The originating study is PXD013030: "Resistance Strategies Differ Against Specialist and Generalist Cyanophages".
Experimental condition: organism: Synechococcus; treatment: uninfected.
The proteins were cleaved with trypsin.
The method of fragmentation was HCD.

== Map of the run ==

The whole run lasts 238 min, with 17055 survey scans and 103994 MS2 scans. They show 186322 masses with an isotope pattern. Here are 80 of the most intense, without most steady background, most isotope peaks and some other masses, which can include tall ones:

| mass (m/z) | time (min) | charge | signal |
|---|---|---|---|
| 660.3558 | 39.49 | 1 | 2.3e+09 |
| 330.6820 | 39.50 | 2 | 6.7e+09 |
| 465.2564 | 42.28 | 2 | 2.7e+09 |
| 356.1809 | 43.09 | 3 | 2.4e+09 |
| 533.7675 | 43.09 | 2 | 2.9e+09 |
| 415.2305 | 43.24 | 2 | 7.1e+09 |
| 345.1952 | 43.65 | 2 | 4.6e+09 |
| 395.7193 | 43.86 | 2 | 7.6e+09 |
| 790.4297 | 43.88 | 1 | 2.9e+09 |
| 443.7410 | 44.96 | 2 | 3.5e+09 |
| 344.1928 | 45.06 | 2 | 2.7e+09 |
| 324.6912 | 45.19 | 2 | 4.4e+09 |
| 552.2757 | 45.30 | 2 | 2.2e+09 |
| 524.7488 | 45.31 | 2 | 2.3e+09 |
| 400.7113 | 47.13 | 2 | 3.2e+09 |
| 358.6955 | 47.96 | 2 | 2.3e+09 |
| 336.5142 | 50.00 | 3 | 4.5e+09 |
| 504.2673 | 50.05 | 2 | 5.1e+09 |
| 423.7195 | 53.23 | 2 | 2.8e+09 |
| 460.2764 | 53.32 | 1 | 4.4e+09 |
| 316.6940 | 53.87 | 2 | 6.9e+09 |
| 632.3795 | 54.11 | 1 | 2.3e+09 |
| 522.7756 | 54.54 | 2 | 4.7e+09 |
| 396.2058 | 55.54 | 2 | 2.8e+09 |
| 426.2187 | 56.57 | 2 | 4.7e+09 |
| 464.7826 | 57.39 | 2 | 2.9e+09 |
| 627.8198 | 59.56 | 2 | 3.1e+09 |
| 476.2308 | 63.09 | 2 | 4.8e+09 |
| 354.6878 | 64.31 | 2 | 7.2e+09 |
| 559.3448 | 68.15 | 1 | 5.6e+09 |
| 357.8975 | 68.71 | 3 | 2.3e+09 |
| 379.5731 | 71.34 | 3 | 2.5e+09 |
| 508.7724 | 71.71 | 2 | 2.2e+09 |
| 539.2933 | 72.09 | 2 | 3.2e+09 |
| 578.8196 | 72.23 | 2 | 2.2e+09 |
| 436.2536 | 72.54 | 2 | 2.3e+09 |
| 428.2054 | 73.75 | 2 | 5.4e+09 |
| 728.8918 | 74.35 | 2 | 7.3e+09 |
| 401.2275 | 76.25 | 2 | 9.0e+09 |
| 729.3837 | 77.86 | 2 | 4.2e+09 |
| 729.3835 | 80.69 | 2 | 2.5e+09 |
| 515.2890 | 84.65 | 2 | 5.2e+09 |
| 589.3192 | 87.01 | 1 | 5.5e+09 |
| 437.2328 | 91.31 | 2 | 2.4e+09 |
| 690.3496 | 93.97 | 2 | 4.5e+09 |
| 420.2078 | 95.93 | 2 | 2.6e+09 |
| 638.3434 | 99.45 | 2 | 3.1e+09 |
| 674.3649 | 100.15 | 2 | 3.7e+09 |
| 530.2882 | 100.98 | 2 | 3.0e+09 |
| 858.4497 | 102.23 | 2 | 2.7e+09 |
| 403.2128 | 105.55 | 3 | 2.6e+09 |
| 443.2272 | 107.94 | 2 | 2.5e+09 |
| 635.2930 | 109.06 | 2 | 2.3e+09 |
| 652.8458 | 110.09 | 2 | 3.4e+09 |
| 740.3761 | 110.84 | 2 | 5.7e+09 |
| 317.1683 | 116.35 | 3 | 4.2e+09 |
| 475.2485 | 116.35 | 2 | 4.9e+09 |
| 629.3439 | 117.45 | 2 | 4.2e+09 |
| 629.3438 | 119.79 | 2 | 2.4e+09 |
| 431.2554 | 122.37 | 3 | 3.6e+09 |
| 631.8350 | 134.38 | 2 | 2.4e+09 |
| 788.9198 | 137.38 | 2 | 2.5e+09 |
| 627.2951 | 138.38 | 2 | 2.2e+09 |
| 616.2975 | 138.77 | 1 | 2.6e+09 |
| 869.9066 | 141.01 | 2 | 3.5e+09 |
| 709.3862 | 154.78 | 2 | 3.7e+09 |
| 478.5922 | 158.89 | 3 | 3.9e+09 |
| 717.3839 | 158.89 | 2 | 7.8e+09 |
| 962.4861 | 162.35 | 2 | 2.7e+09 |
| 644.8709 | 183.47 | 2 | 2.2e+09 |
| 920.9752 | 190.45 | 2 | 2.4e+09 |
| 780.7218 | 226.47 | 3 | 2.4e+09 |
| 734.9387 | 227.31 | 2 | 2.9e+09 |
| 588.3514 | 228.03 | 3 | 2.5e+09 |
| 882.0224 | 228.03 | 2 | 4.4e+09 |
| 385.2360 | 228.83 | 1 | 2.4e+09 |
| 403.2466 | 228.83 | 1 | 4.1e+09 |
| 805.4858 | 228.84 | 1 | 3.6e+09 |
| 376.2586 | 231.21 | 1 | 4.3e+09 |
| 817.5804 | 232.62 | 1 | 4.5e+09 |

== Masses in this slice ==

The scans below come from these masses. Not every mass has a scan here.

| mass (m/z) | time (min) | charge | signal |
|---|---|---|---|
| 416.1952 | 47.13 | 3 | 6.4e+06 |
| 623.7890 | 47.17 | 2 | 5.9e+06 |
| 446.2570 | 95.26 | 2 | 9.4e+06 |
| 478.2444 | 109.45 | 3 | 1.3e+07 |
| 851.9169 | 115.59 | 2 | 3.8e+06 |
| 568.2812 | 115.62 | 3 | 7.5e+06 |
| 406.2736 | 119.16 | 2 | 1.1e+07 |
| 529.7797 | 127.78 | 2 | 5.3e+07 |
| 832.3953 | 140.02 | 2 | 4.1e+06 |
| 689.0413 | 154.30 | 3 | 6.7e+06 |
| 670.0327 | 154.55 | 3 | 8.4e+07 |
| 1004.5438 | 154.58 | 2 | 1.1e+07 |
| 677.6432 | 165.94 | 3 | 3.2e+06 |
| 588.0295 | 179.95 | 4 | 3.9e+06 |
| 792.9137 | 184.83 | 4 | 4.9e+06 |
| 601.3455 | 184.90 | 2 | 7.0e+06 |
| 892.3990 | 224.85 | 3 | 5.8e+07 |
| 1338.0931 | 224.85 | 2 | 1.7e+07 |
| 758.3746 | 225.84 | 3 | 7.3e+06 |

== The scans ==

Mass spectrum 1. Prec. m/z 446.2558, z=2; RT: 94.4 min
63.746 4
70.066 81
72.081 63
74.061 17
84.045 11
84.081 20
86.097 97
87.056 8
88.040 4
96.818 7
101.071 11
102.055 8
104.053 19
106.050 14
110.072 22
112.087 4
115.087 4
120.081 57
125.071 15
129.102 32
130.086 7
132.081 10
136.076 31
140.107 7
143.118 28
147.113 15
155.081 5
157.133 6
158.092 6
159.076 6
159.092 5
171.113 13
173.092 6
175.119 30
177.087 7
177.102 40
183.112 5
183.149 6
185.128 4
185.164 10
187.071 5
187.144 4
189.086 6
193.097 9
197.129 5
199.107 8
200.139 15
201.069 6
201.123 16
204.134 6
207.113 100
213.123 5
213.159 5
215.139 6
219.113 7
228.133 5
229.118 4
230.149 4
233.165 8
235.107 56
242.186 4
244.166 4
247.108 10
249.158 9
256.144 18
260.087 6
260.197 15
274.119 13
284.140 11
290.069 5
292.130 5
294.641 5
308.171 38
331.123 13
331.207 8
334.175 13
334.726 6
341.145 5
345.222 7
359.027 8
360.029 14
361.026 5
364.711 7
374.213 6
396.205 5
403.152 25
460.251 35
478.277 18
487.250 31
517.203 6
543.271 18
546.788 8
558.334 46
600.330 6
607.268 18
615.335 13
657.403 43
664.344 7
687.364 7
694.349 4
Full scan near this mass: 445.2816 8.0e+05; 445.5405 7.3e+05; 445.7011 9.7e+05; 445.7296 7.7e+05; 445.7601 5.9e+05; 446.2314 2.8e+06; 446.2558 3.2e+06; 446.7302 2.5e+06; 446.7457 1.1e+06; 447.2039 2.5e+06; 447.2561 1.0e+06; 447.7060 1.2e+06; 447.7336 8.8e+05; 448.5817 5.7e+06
Likeliest peptide: SFVLAQAR
Estimated confidence: 0.90
Ion assignments: 175.119 -> y1, 374.213 -> y3, 558.334 -> y5, 657.403 -> y6, 235.107 -> b2, 334.175 -> b3, 158.092 -> y1-NH3, 207.113 -> a2, 72.081 -> V immonium, 84.045 -> Q-NH3 immonium, 86.097 -> L/I immonium, 101.071 -> Q immonium, 112.087 -> R-NH3 immonium, 120.081 -> F immonium

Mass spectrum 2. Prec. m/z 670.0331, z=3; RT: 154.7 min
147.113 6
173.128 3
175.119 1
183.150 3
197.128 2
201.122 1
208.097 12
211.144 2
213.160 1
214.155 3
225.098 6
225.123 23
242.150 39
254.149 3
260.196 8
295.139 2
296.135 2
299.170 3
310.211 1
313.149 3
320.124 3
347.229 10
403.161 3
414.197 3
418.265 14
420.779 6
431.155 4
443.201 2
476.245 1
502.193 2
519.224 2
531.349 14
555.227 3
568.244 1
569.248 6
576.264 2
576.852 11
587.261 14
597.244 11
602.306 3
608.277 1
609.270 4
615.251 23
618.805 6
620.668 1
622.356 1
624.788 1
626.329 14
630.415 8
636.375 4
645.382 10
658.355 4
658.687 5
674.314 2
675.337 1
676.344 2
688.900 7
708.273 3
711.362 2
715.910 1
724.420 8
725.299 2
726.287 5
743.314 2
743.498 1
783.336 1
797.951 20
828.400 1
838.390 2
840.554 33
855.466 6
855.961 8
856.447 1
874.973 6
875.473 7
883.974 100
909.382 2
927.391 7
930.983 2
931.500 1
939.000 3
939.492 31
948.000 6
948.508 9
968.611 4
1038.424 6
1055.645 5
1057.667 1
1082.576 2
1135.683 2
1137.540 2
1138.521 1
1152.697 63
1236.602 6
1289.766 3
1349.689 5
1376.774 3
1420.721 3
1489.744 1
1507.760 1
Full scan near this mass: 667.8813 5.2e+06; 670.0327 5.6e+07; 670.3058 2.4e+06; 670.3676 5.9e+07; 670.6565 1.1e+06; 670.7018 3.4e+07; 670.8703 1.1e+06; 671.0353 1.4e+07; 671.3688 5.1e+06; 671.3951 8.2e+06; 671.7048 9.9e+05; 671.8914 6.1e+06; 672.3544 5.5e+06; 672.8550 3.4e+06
Likeliest peptide: LQGDFASHPSQPLVIASLK
Estimated confidence: 0.99
Ion assignments: 147.113 -> y1, 260.196 -> y2, 347.229 -> y3, 418.265 -> y4, 531.349 -> y5, 630.415 -> y6, 743.498 -> y7, 840.554 -> y8, 420.779 -> y8++, 968.611 -> y9, 1055.645 -> y10, 1152.697 -> y11, 576.852 -> y11++, 1289.766 -> y12, 645.382 -> y12++, 1376.774 -> y13, 688.900 -> y13++, 724.420 -> y14++, 797.951 -> y15++, 855.466 -> y16++, 883.974 -> y17++, 948.000 -> y18++, 242.150 -> b2, 299.170 -> b3, 414.197 -> b4, 931.500 -> b18++, 201.122 -> y4-NH3++, 636.375 -> y12-H2O++, 715.910 -> y14-NH3++, 874.973 -> y17-H2O++, 939.000 -> y18-H2O++, 939.492 -> y18-NH3++, 225.123 -> b2-NH3, 838.390 -> b8-H2O, 576.264 -> b11-NH3++, 624.788 -> b12-NH3++, 214.155 -> a2, 183.150 -> internal-PL-CO, 211.144 -> internal-PL, 213.160 -> internal-LV, 225.098 -> internal-SH, 295.139 -> internal-PSQ-H2O, 296.135 -> internal-ASH, 310.211 -> internal-PLV, 313.149 -> internal-PSQ, 320.124 -> internal-GDF, 443.201 -> internal-FASH, 622.356 -> internal-PSQPLV, 855.961 -> y16++ iso1, 875.473 -> y17-H2O++ iso1, 948.508 -> y18++ iso1

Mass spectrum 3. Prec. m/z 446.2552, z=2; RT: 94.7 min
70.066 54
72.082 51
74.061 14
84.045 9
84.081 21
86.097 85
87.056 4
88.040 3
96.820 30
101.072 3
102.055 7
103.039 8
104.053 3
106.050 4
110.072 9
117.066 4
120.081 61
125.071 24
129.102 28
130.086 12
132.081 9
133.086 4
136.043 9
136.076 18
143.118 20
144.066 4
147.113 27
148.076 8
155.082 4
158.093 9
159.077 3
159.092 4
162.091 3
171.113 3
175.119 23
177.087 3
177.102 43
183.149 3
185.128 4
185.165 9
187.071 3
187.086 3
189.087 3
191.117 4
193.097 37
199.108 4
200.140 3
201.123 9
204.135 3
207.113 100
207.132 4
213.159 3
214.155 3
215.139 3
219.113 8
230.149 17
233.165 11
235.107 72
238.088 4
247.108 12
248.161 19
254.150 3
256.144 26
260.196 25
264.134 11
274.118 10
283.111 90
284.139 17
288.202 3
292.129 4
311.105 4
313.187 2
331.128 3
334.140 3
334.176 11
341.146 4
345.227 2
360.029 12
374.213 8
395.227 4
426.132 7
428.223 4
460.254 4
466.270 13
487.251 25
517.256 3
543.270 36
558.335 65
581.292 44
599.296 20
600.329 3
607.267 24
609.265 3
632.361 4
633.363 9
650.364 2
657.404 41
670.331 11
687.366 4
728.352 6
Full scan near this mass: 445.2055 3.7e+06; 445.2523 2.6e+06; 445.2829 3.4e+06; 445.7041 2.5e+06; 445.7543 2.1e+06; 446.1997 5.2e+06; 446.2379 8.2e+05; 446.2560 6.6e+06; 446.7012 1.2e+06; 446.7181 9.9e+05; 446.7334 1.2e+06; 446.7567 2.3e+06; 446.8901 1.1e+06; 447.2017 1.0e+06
Same precursor as scan 1 and at about the same time. Recurring here: that scan's b2, b3, y1, y3, y5 and y6.
Likeliest peptide: SFVLAQAR
Estimated confidence: 0.95
Ion assignments: 175.119 -> y1, 374.213 -> y3, 558.335 -> y5, 657.404 -> y6, 235.107 -> b2, 334.176 -> b3, 158.093 -> y1-NH3, 428.223 -> y4-NH3, 207.113 -> a2, 313.187 -> internal-LAQ, 72.082 -> V immonium, 84.045 -> Q-NH3 immonium, 86.097 -> L/I immonium, 101.072 -> Q immonium, 120.081 -> F immonium

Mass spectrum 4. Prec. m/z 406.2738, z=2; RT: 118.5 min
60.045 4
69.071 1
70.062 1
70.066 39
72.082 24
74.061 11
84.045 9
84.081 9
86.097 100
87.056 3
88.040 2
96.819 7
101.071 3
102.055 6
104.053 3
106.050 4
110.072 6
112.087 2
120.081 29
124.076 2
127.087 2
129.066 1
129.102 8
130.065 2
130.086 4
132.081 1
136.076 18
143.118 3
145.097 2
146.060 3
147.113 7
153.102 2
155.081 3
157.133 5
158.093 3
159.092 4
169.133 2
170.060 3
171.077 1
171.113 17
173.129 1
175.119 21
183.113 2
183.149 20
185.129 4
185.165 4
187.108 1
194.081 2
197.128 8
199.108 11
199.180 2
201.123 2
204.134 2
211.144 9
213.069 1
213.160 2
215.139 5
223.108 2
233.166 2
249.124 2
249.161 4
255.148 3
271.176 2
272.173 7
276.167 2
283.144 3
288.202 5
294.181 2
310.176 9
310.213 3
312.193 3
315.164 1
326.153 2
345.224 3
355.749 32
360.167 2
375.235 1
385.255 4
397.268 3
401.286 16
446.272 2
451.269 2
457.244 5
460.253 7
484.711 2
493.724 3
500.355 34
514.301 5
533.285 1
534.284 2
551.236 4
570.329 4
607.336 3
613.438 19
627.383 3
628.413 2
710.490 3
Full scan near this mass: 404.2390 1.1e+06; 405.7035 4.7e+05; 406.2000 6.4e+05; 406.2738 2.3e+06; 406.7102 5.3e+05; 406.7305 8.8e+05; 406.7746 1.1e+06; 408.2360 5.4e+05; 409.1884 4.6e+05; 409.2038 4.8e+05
Likeliest peptide: TPIVLLR
Estimated confidence: 0.75
Next best: TPLVLLR [0.20]
These differ only by I and L, which have the same mass.
Ion assignments under the best match: 175.119 -> y1, 288.202 -> y2, 401.286 -> y3, 500.355 -> y4, 613.438 -> y5, 710.490 -> y6, 355.749 -> y6++, 199.108 -> b2, 312.193 -> b3, 158.093 -> y1-NH3, 271.176 -> y2-NH3, 294.181 -> b3-H2O, 74.061 -> a1, 171.113 -> a2, 397.268 -> prec-H2O++, 183.149 -> internal-PI-CO, 185.165 -> internal-IV-CO, 211.144 -> internal-PI, 213.160 -> internal-IV, 310.213 -> internal-PIV, 70.066 -> P immonium, 72.082 -> V immonium, 86.097 -> L/I immonium, 112.087 -> R-NH3 immonium

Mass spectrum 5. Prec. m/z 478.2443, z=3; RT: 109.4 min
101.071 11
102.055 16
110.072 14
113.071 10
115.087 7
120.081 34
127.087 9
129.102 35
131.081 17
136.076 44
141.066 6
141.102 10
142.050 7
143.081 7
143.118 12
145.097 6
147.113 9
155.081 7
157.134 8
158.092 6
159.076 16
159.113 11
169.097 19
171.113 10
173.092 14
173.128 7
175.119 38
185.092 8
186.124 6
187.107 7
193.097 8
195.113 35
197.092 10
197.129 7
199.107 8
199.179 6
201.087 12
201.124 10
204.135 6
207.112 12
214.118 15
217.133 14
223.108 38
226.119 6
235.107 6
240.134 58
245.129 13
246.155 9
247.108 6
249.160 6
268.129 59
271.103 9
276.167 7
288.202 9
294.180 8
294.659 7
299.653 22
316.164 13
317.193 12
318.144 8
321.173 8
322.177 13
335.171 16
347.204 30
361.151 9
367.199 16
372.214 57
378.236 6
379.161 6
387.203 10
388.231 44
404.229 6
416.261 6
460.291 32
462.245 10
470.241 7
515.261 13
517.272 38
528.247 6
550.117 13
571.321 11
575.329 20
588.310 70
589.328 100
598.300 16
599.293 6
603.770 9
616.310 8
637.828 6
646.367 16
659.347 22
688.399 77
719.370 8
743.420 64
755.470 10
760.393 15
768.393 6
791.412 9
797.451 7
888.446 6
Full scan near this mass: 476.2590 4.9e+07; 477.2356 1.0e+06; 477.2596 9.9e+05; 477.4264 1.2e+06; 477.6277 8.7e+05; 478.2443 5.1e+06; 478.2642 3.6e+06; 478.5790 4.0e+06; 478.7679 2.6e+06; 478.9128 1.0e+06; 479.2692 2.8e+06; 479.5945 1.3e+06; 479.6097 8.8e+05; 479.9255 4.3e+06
Likeliest peptide: GTPFAAQTAAEAAAR
Estimated confidence: 0.99
Ion assignments: 175.119 -> y1, 246.155 -> y2, 317.193 -> y3, 388.231 -> y4, 517.272 -> y5, 588.310 -> y6, 294.659 -> y6++, 659.347 -> y7, 760.393 -> y8, 888.446 -> y9, 637.828 -> y13++, 159.076 -> b2, 158.092 -> y1-NH3, 321.173 -> y7-H2O++, 141.066 -> b2-H2O, 131.081 -> a2, 214.118 -> internal-AAA, 316.164 -> internal-PFA, 387.203 -> internal-PFAA, 515.261 -> internal-PFAAQ, 616.310 -> internal-PFAAQT, 101.071 -> Q immonium, 102.055 -> E immonium, 120.081 -> F immonium

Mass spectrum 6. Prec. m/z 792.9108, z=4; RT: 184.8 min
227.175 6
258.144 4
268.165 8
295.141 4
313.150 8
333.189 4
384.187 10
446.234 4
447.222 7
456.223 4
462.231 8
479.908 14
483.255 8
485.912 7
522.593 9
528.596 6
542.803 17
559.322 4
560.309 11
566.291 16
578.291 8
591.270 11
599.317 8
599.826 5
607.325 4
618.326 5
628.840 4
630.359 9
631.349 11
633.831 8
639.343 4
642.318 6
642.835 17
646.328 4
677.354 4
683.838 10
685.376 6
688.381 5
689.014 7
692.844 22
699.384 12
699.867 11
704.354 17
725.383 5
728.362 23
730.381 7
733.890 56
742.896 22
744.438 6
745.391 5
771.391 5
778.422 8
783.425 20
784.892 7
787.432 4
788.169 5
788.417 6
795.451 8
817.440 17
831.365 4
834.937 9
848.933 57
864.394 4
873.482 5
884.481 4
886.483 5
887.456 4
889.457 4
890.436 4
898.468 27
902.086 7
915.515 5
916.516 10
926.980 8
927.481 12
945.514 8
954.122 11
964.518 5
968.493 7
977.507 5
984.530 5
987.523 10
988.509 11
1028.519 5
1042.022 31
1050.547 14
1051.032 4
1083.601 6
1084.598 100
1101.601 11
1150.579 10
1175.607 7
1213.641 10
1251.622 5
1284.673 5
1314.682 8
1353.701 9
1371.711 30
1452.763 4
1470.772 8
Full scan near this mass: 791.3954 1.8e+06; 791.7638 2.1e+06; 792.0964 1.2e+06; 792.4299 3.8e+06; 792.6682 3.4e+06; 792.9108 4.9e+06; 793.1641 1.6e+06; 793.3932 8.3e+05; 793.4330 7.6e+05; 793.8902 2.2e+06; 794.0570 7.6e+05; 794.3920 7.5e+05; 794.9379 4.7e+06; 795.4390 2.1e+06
Likeliest peptide: RTTERPEAVDAGTAQLVGTEPAVILEEASR selected as M+2
Estimated confidence: 0.90
Ion assignments: 333.189 -> y3, 462.231 -> y4, 591.270 -> y5, 704.354 -> y6, 817.440 -> y7, 916.516 -> y8, 1084.598 -> y10, 542.803 -> y10++, 1213.641 -> y11, 607.325 -> y11++, 1314.682 -> y12, 1371.711 -> y13, 1470.772 -> y14, 578.291 -> b10++, 642.318 -> b12++, 692.844 -> b13++, 728.362 -> b14++, 485.912 -> b14+++, 528.596 -> b15+++, 848.933 -> b16++, 566.291 -> b16+++, 898.468 -> b17++, 599.317 -> b17+++, 926.980 -> b18++, 618.326 -> b18+++, 977.507 -> b19++, 1042.022 -> b20++, 1175.607 -> b23++, 1353.701 -> y13-H2O, 677.354 -> y13-H2O++, 1452.763 -> y14-H2O, 783.425 -> y15-H2O++, 683.838 -> b13-H2O++, 889.457 -> b17-H2O++, 968.493 -> b19-H2O++, 227.175 -> internal-IL, 258.144 -> internal-VGT, 268.165 -> internal-PAV, 927.481 -> b18++ iso1

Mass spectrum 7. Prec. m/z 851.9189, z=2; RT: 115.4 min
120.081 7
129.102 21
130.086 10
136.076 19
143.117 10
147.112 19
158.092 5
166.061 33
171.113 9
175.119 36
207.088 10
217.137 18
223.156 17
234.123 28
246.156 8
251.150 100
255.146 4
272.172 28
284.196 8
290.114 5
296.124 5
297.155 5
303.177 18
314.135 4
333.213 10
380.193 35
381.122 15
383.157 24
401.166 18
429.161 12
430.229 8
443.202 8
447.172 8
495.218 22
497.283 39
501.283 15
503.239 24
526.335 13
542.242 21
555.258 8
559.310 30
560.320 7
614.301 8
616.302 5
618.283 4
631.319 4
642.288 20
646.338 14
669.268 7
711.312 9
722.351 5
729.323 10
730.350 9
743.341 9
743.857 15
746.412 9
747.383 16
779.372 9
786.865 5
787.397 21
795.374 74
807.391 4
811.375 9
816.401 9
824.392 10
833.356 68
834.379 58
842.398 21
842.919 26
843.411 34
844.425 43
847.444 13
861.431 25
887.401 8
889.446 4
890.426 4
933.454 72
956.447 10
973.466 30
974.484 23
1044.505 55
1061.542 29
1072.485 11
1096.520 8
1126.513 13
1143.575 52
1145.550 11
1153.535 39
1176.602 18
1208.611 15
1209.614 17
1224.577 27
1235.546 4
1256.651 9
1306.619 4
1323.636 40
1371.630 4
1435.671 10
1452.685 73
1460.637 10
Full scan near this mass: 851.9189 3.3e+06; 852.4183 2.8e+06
Likeliest peptide: IHEDFSINTSPESVK
Estimated confidence: 0.99
Ion assignments: 147.112 -> y1, 333.213 -> y3, 559.310 -> y5, 646.338 -> y6, 747.383 -> y7, 861.431 -> y8, 1061.542 -> y10, 1208.611 -> y11, 1323.636 -> y12, 1452.685 -> y13, 795.374 -> y14++, 251.150 -> b2, 380.193 -> b3, 495.218 -> b4, 642.288 -> b5, 729.323 -> b6, 842.398 -> b7, 956.447 -> b8, 129.102 -> y1-H2O, 130.086 -> y1-NH3, 1306.619 -> y12-NH3, 1435.671 -> y13-NH3, 786.865 -> y14-NH3++, 711.312 -> b6-H2O, 824.392 -> b7-H2O, 1126.513 -> b10-H2O, 223.156 -> a2, 842.919 -> prec-H2O++, 843.411 -> prec-NH3++, 296.124 -> internal-SPE-H2O, 314.135 -> internal-SPE, 401.166 -> internal-SPES, 120.081 -> F immonium, 1209.614 -> y11 iso1

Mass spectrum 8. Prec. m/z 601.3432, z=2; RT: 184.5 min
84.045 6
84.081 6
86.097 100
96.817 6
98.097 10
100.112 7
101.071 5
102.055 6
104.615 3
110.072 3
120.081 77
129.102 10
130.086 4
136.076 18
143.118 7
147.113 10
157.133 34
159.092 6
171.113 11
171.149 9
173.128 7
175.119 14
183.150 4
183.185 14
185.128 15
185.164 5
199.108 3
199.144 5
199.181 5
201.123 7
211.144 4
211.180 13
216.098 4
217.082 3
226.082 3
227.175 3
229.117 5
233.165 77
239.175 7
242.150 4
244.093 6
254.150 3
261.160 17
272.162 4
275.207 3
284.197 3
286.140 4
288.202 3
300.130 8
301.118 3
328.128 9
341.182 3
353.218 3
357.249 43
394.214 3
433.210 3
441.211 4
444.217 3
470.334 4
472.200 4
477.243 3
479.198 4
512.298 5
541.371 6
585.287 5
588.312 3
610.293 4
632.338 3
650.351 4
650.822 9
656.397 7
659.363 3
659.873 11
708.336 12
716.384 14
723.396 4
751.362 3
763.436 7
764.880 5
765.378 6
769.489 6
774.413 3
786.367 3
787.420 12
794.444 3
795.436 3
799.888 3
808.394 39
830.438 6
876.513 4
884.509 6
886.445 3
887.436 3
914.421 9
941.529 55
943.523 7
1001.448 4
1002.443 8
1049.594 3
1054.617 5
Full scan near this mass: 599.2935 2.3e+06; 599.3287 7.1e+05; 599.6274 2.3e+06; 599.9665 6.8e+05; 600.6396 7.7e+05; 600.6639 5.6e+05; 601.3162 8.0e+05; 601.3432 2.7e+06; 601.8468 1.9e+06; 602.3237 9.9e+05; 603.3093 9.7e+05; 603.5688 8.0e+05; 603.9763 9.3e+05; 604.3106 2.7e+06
Likeliest peptide: FLGDLDALPLK
Estimated confidence: 0.99
Ion assignments: 147.113 -> y1, 357.249 -> y3, 470.334 -> y4, 541.371 -> y5, 656.397 -> y6, 769.489 -> y7, 884.509 -> y8, 941.529 -> y9, 1054.617 -> y10, 261.160 -> b2, 433.210 -> b4, 129.102 -> y1-H2O, 130.086 -> y1-NH3, 233.165 -> a2, 143.118 -> internal-LG-CO, 157.133 -> internal-AL-CO, 171.113 -> internal-LG, 183.150 -> internal-LP-CO, 185.128 -> internal-AL, 201.123 -> internal-DL-CO, 211.144 -> internal-LP, 229.117 -> internal-DL, 286.140 -> internal-LGD, 84.081 -> K-NH3 immonium, 86.097 -> L/I immonium, 120.081 -> F immonium

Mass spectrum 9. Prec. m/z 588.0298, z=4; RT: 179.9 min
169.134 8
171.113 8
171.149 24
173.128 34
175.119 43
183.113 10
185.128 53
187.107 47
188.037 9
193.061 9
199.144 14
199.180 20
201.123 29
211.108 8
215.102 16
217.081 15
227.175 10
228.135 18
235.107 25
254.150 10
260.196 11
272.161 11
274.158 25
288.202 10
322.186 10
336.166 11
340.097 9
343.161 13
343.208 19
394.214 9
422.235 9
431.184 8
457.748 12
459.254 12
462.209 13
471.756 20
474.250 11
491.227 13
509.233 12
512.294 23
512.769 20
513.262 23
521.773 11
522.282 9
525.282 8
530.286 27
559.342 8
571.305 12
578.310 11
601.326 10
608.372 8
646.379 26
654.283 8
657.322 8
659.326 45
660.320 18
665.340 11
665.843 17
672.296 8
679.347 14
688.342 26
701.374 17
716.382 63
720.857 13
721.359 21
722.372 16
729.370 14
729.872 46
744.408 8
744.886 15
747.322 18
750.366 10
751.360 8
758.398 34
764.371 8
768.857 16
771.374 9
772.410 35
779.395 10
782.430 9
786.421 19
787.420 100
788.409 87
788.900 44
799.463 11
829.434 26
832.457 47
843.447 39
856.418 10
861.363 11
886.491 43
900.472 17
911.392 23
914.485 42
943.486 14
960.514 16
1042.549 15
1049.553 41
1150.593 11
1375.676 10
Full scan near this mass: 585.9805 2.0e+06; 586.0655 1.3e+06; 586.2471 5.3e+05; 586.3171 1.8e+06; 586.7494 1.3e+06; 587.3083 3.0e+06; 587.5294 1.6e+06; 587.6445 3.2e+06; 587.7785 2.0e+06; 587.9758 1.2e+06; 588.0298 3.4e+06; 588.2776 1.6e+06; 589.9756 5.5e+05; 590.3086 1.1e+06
Likeliest peptide: GM(+15.99)TRPGMNESEVQAAIEAHFR selected as M+2
Estimated confidence: 0.80
Next best: GMTRPGM(+15.99)NESEVQAAIEAHFR selected as M+2 [0.10]; GMTRP(+15.99)GMNESEVQAAIEAHFR selected as M+2 [0.05]
Positional isomers that this scan does not fully resolve.
Ion assignments under the best match: 175.119 -> y1, 322.186 -> y2, 459.254 -> y3, 530.286 -> y4, 659.326 -> y5, 772.410 -> y6, 843.447 -> y7, 422.235 -> y7++, 914.485 -> y8, 457.748 -> y8++, 1042.549 -> y9, 521.773 -> y9++, 571.305 -> y10++, 679.347 -> y12++, 462.209 -> b4, 747.322 -> b7, 861.363 -> b8, 431.184 -> b8++, 513.262 -> y4-NH3, 512.769 -> y9-H2O++

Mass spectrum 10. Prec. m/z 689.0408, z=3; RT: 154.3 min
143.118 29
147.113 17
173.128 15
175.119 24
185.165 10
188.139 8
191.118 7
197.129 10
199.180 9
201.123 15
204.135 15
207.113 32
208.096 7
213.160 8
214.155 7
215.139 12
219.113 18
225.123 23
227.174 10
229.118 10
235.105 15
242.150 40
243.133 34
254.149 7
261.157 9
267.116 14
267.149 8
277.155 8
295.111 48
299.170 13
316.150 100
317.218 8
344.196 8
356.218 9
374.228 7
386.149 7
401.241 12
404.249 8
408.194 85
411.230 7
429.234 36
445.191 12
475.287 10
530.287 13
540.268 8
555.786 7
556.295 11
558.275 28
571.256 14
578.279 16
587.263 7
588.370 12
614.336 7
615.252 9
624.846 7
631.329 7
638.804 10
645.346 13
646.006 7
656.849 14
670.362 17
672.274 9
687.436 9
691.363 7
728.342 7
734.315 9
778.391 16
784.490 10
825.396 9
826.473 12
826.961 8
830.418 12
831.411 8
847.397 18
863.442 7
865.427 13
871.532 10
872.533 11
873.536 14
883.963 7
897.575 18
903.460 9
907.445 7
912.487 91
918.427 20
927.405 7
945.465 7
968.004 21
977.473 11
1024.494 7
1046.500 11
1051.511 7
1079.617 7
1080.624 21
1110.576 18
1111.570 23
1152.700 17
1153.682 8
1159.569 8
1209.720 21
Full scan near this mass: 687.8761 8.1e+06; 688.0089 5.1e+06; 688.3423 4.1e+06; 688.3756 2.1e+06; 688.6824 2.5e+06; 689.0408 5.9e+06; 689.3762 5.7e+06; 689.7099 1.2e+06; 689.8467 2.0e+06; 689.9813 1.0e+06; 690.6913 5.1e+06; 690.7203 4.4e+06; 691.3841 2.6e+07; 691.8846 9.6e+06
Likeliest peptide: none found

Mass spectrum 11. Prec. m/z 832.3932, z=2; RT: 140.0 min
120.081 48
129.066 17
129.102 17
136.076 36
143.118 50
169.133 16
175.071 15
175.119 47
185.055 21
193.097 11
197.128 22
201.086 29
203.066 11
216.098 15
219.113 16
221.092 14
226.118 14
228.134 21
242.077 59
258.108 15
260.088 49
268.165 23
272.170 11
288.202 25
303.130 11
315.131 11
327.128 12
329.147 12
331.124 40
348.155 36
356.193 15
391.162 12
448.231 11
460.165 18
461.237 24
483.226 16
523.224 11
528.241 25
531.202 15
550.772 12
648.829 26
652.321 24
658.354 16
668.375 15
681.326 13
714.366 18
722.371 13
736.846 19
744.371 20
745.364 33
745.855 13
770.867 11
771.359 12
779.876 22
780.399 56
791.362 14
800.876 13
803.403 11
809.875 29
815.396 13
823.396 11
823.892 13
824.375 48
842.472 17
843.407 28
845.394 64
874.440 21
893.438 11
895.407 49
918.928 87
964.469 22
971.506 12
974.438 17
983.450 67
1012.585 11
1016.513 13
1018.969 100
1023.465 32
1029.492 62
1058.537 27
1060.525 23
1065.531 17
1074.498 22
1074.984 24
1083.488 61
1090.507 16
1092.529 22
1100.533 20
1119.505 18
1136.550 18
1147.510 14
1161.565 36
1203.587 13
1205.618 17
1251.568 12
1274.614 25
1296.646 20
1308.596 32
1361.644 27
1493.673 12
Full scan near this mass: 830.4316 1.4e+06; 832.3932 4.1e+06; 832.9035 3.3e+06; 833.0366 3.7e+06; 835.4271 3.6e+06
Likeliest peptide: (+57.02)-LGQGDLQAGDGFAAMR
Estimated confidence: 0.85
Ion assignments: 175.119 -> y1, 448.231 -> y4, 652.321 -> y6, 824.375 -> y8, 895.407 -> y9, 1023.465 -> y10, 1136.550 -> y11, 1251.568 -> y12, 1308.596 -> y13, 1493.673 -> y15, 228.134 -> b2, 356.193 -> b3, 528.241 -> b5, 143.118 -> a1, 823.396 -> prec-H2O++, 120.081 -> F immonium, 823.892 -> prec-H2O++ iso1

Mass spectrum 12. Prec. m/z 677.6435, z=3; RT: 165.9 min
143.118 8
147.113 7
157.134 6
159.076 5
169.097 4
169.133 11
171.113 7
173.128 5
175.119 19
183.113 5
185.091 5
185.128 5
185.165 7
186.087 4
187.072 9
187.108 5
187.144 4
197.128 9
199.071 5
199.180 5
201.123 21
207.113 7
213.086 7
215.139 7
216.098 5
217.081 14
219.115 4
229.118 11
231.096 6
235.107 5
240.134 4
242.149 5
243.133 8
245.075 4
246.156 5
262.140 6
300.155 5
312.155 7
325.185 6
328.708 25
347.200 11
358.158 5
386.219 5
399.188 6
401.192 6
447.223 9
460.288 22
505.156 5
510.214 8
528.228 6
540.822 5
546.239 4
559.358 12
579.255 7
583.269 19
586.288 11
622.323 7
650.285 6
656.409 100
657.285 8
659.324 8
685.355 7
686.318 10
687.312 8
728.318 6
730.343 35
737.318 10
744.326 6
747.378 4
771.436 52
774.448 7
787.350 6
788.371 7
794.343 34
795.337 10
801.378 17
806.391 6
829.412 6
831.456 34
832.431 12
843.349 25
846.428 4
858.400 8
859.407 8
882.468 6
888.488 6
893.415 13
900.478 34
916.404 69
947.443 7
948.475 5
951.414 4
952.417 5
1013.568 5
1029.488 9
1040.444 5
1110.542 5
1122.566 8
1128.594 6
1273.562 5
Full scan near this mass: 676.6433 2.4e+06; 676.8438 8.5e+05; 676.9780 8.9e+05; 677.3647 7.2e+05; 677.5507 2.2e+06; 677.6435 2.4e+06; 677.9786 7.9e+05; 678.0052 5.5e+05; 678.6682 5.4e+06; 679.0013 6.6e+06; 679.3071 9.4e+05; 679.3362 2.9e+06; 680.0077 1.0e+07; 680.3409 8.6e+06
Likeliest peptide: TDVTELFGQM(+15.99)VGSAEM(+15.99)QR
Estimated confidence: 0.90
Ion assignments: 175.119 -> y1, 579.255 -> y4, 650.285 -> y5, 737.318 -> y6, 794.343 -> y7, 893.415 -> y8, 1040.444 -> y9, 858.400 -> y15++, 217.081 -> b2, 546.239 -> b5, 659.324 -> b6, 806.391 -> b7, 730.343 -> y7-CH4SO, 829.412 -> y8-CH4SO, 199.071 -> b2-H2O, 399.188 -> b4-H2O, 528.228 -> b5-H2O, 788.371 -> b7-H2O

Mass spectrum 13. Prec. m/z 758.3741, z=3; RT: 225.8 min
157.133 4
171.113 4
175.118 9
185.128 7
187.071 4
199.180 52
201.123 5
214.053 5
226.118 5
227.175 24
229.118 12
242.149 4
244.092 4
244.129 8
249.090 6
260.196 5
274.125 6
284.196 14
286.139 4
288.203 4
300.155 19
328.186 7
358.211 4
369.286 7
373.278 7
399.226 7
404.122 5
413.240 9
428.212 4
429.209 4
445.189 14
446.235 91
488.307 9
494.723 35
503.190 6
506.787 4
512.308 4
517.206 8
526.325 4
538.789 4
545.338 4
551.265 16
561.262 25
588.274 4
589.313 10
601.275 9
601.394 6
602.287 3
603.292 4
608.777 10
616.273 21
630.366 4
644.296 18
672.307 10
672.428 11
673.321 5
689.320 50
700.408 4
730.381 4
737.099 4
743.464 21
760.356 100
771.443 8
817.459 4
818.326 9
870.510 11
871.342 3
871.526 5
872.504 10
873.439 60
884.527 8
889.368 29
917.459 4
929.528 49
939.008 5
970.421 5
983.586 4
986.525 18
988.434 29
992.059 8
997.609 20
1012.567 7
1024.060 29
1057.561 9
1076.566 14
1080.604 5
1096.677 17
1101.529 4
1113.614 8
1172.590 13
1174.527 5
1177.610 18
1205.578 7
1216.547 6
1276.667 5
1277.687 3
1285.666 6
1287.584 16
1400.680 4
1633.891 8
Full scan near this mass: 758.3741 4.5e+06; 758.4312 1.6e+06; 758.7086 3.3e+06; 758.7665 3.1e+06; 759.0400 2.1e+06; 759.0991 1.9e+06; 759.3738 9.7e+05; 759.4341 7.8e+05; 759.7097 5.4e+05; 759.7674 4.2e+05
Likeliest peptide: IC(+57.02)DQVSDAVLDALLAQDPSSR
Estimated confidence: 0.99
Ion assignments: 175.118 -> y1, 446.235 -> y4, 561.262 -> y5, 689.320 -> y6, 760.356 -> y7, 873.439 -> y8, 986.525 -> y9, 1057.561 -> y10, 1172.590 -> y11, 1285.666 -> y12, 274.125 -> b2, 517.206 -> b4, 616.273 -> b5, 818.326 -> b7, 889.368 -> b8, 988.434 -> b9, 1101.529 -> b10, 1216.547 -> b11, 1287.584 -> b12, 1400.680 -> b13, 429.209 -> y4-NH3, 970.421 -> b9-H2O, 157.133 -> internal-AL-CO, 171.113 -> internal-AV, 185.128 -> internal-AL, 187.071 -> internal-DA, 201.123 -> internal-LD-CO, 229.118 -> internal-LD, 244.092 -> internal-DQ, 286.139 -> internal-DAV, 300.155 -> internal-LDA, 328.186 -> internal-VLD, 399.226 -> internal-DAVL, 404.122 -> internal-C(+57.02)DQ, 413.240 -> internal-LDAL, 428.212 -> internal-LAQD, 503.190 -> internal-C(+57.02)DQV
Looks chimeric with: LLGIDKPFLVTM(+15.99)GEAAIDLLK (3+), giving 227.175 -> b2, 260.196 -> y2, 284.196 -> b3, 373.278 -> y3, 488.307 -> y4, 512.308 -> b5, 601.394 -> y5, 672.428 -> y6, 743.464 -> y7, 872.504 -> y8, 884.527 -> b8, 929.528 -> y9, 997.609 -> b9, 1076.566 -> y10, 1096.677 -> b10, 1177.610 -> y11, 1633.891 -> y15

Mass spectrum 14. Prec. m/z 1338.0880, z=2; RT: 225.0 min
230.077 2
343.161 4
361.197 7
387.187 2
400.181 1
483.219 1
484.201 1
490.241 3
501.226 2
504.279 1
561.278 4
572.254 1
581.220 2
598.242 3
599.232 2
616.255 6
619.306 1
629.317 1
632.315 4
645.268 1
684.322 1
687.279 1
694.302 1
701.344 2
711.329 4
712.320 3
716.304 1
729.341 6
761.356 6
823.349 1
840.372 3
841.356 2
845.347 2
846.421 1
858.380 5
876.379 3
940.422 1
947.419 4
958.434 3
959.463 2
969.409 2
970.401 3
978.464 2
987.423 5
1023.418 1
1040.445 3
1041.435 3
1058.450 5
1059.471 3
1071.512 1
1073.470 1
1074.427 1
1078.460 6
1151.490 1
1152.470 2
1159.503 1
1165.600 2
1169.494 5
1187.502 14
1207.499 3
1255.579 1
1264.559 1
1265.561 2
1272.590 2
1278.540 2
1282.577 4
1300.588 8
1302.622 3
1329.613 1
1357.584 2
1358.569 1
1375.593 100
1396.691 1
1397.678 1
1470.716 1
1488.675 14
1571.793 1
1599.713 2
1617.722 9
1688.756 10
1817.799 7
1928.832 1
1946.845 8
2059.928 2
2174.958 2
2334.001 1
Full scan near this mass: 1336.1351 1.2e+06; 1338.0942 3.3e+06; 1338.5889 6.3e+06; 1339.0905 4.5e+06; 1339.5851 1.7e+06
Likeliest peptide: NDLGTDIEEAEIPAEMADEAAEWR
Estimated confidence: 0.99
Ion assignments: 361.197 -> y2, 490.241 -> y3, 561.278 -> y4, 632.315 -> y5, 761.356 -> y6, 876.379 -> y7, 947.419 -> y8, 1078.460 -> y9, 1207.499 -> y10, 1278.540 -> y11, 1375.593 -> y12, 1488.675 -> y13, 1617.722 -> y14, 1688.756 -> y15, 1817.799 -> y16, 1946.845 -> y17, 2059.928 -> y18, 2174.958 -> y19, 230.077 -> b2, 343.161 -> b3, 400.181 -> b4, 501.226 -> b5, 616.255 -> b6, 729.341 -> b7, 858.380 -> b8, 987.423 -> b9, 1187.502 -> b11, 1300.588 -> b12, 1357.584 -> y12-H2O, 1358.569 -> y12-NH3, 1599.713 -> y14-H2O, 1928.832 -> y17-H2O, 483.219 -> b5-H2O, 484.201 -> b5-NH3, 598.242 -> b6-H2O, 599.232 -> b6-NH3, 711.329 -> b7-H2O, 712.320 -> b7-NH3, 840.372 -> b8-H2O, 841.356 -> b8-NH3, 969.409 -> b9-H2O, 970.401 -> b9-NH3, 1040.445 -> b10-H2O, 1041.435 -> b10-NH3, 1169.494 -> b11-H2O, 1282.577 -> b12-H2O, 701.344 -> a7, 1159.503 -> a11, 1272.590 -> a12, 387.187 -> internal-DLGT

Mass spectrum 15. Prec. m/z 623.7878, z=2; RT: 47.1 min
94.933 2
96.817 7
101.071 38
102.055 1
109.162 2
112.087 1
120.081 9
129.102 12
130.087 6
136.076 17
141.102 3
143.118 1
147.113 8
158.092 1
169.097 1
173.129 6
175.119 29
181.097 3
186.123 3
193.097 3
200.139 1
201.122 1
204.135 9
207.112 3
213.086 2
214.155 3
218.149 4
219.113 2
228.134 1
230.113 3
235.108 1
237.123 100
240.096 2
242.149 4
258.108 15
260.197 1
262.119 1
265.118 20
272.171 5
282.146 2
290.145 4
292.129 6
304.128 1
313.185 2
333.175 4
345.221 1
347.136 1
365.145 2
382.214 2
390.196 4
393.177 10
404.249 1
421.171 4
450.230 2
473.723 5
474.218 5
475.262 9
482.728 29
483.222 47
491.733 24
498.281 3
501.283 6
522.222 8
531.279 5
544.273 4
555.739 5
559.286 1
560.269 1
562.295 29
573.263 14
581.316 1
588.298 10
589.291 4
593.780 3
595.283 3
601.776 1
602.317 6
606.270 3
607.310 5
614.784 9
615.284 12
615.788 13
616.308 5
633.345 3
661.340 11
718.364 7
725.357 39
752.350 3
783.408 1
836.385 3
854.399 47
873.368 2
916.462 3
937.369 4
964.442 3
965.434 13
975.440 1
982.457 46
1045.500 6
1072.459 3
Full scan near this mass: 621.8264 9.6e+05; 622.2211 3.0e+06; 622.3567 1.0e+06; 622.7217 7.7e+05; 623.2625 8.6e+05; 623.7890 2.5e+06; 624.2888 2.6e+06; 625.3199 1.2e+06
Likeliest peptide: TYQEYSGKDR
Estimated confidence: 0.99
Ion assignments: 175.119 -> y1, 290.145 -> y2, 475.262 -> y4, 562.295 -> y5, 725.357 -> y6, 854.399 -> y7, 982.457 -> y8, 491.733 -> y8++, 573.263 -> y9++, 265.118 -> b2, 393.177 -> b3, 522.222 -> b4, 1072.459 -> b9, 158.092 -> y1-NH3, 836.385 -> y7-H2O, 964.442 -> y8-H2O, 965.434 -> y8-NH3, 482.728 -> y8-H2O++, 483.222 -> y8-NH3++, 237.123 -> a2, 614.784 -> prec-H2O++, 186.123 -> internal-GK, 230.113 -> internal-QE-CO, 240.096 -> internal-QE-H2O, 258.108 -> internal-QE, 292.129 -> internal-YQ, 421.171 -> internal-YQE, 101.071 -> Q immonium, 102.055 -> E immonium, 112.087 -> R-NH3 immonium, 136.076 -> Y immonium, 615.284 -> prec-H2O++ iso1, 615.788 -> prec-H2O++ iso2

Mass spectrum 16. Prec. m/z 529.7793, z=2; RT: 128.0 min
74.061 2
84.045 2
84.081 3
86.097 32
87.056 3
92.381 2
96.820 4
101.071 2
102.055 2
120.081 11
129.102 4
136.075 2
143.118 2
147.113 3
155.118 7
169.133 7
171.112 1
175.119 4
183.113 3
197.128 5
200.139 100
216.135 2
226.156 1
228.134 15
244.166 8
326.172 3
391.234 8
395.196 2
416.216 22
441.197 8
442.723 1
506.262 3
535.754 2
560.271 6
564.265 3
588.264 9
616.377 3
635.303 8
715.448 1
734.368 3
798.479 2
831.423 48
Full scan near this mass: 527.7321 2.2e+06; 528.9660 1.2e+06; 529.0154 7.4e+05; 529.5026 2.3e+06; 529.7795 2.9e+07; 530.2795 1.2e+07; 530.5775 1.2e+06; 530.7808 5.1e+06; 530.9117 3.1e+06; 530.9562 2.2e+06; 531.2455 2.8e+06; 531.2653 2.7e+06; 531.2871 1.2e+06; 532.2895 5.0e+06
Likeliest peptide: QVGHYWLR
Estimated confidence: 0.30
Ion assignments: 175.119 -> y1, 831.423 -> y6, 416.216 -> y6++, 228.134 -> b2, 442.723 -> b7++, 101.071 -> a1, 200.139 -> a2, 84.045 -> Q-NH3 immonium, 86.097 -> L/I immonium, 136.075 -> Y immonium

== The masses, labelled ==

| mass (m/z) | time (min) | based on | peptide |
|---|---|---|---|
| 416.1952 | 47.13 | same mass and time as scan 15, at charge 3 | TYQEYSGKDR |
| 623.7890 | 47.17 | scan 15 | TYQEYSGKDR |
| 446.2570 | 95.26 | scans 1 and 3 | SFVLAQAR |
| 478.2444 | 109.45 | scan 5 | GTPFAAQTAAEAAAR |
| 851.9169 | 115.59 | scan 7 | IHEDFSINTSPESVK |
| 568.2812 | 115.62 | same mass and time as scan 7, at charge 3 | IHEDFSINTSPESVK |
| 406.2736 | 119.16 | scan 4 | TPIVLLR (I or L uncertain) |
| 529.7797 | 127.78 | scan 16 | QVGHYWLR (only a guess) |
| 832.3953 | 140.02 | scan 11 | (+57.02)-LGQGDLQAGDGFAAMR |
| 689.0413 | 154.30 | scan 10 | unknown |
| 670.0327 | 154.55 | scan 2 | LQGDFASHPSQPLVIASLK |
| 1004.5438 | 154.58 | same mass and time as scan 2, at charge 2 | LQGDFASHPSQPLVIASLK |
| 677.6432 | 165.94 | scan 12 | TDVTELFGQM(+15.99)VGSAEM(+15.99)QR |
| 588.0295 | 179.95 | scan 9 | GM(+15.99)TRPGMNESEVQAAIEAHFR selected as M+2 (site uncertain) |
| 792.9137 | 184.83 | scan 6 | RTTERPEAVDAGTAQLVGTEPAVILEEASR selected as M+2 |
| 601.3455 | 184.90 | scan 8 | FLGDLDALPLK |
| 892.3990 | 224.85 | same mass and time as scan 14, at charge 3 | NDLGTDIEEAEIPAEMADEAAEWR |
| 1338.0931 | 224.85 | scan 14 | NDLGTDIEEAEIPAEMADEAAEWR |
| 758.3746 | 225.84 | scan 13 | IC(+57.02)DQVSDAVLDALLAQDPSSR |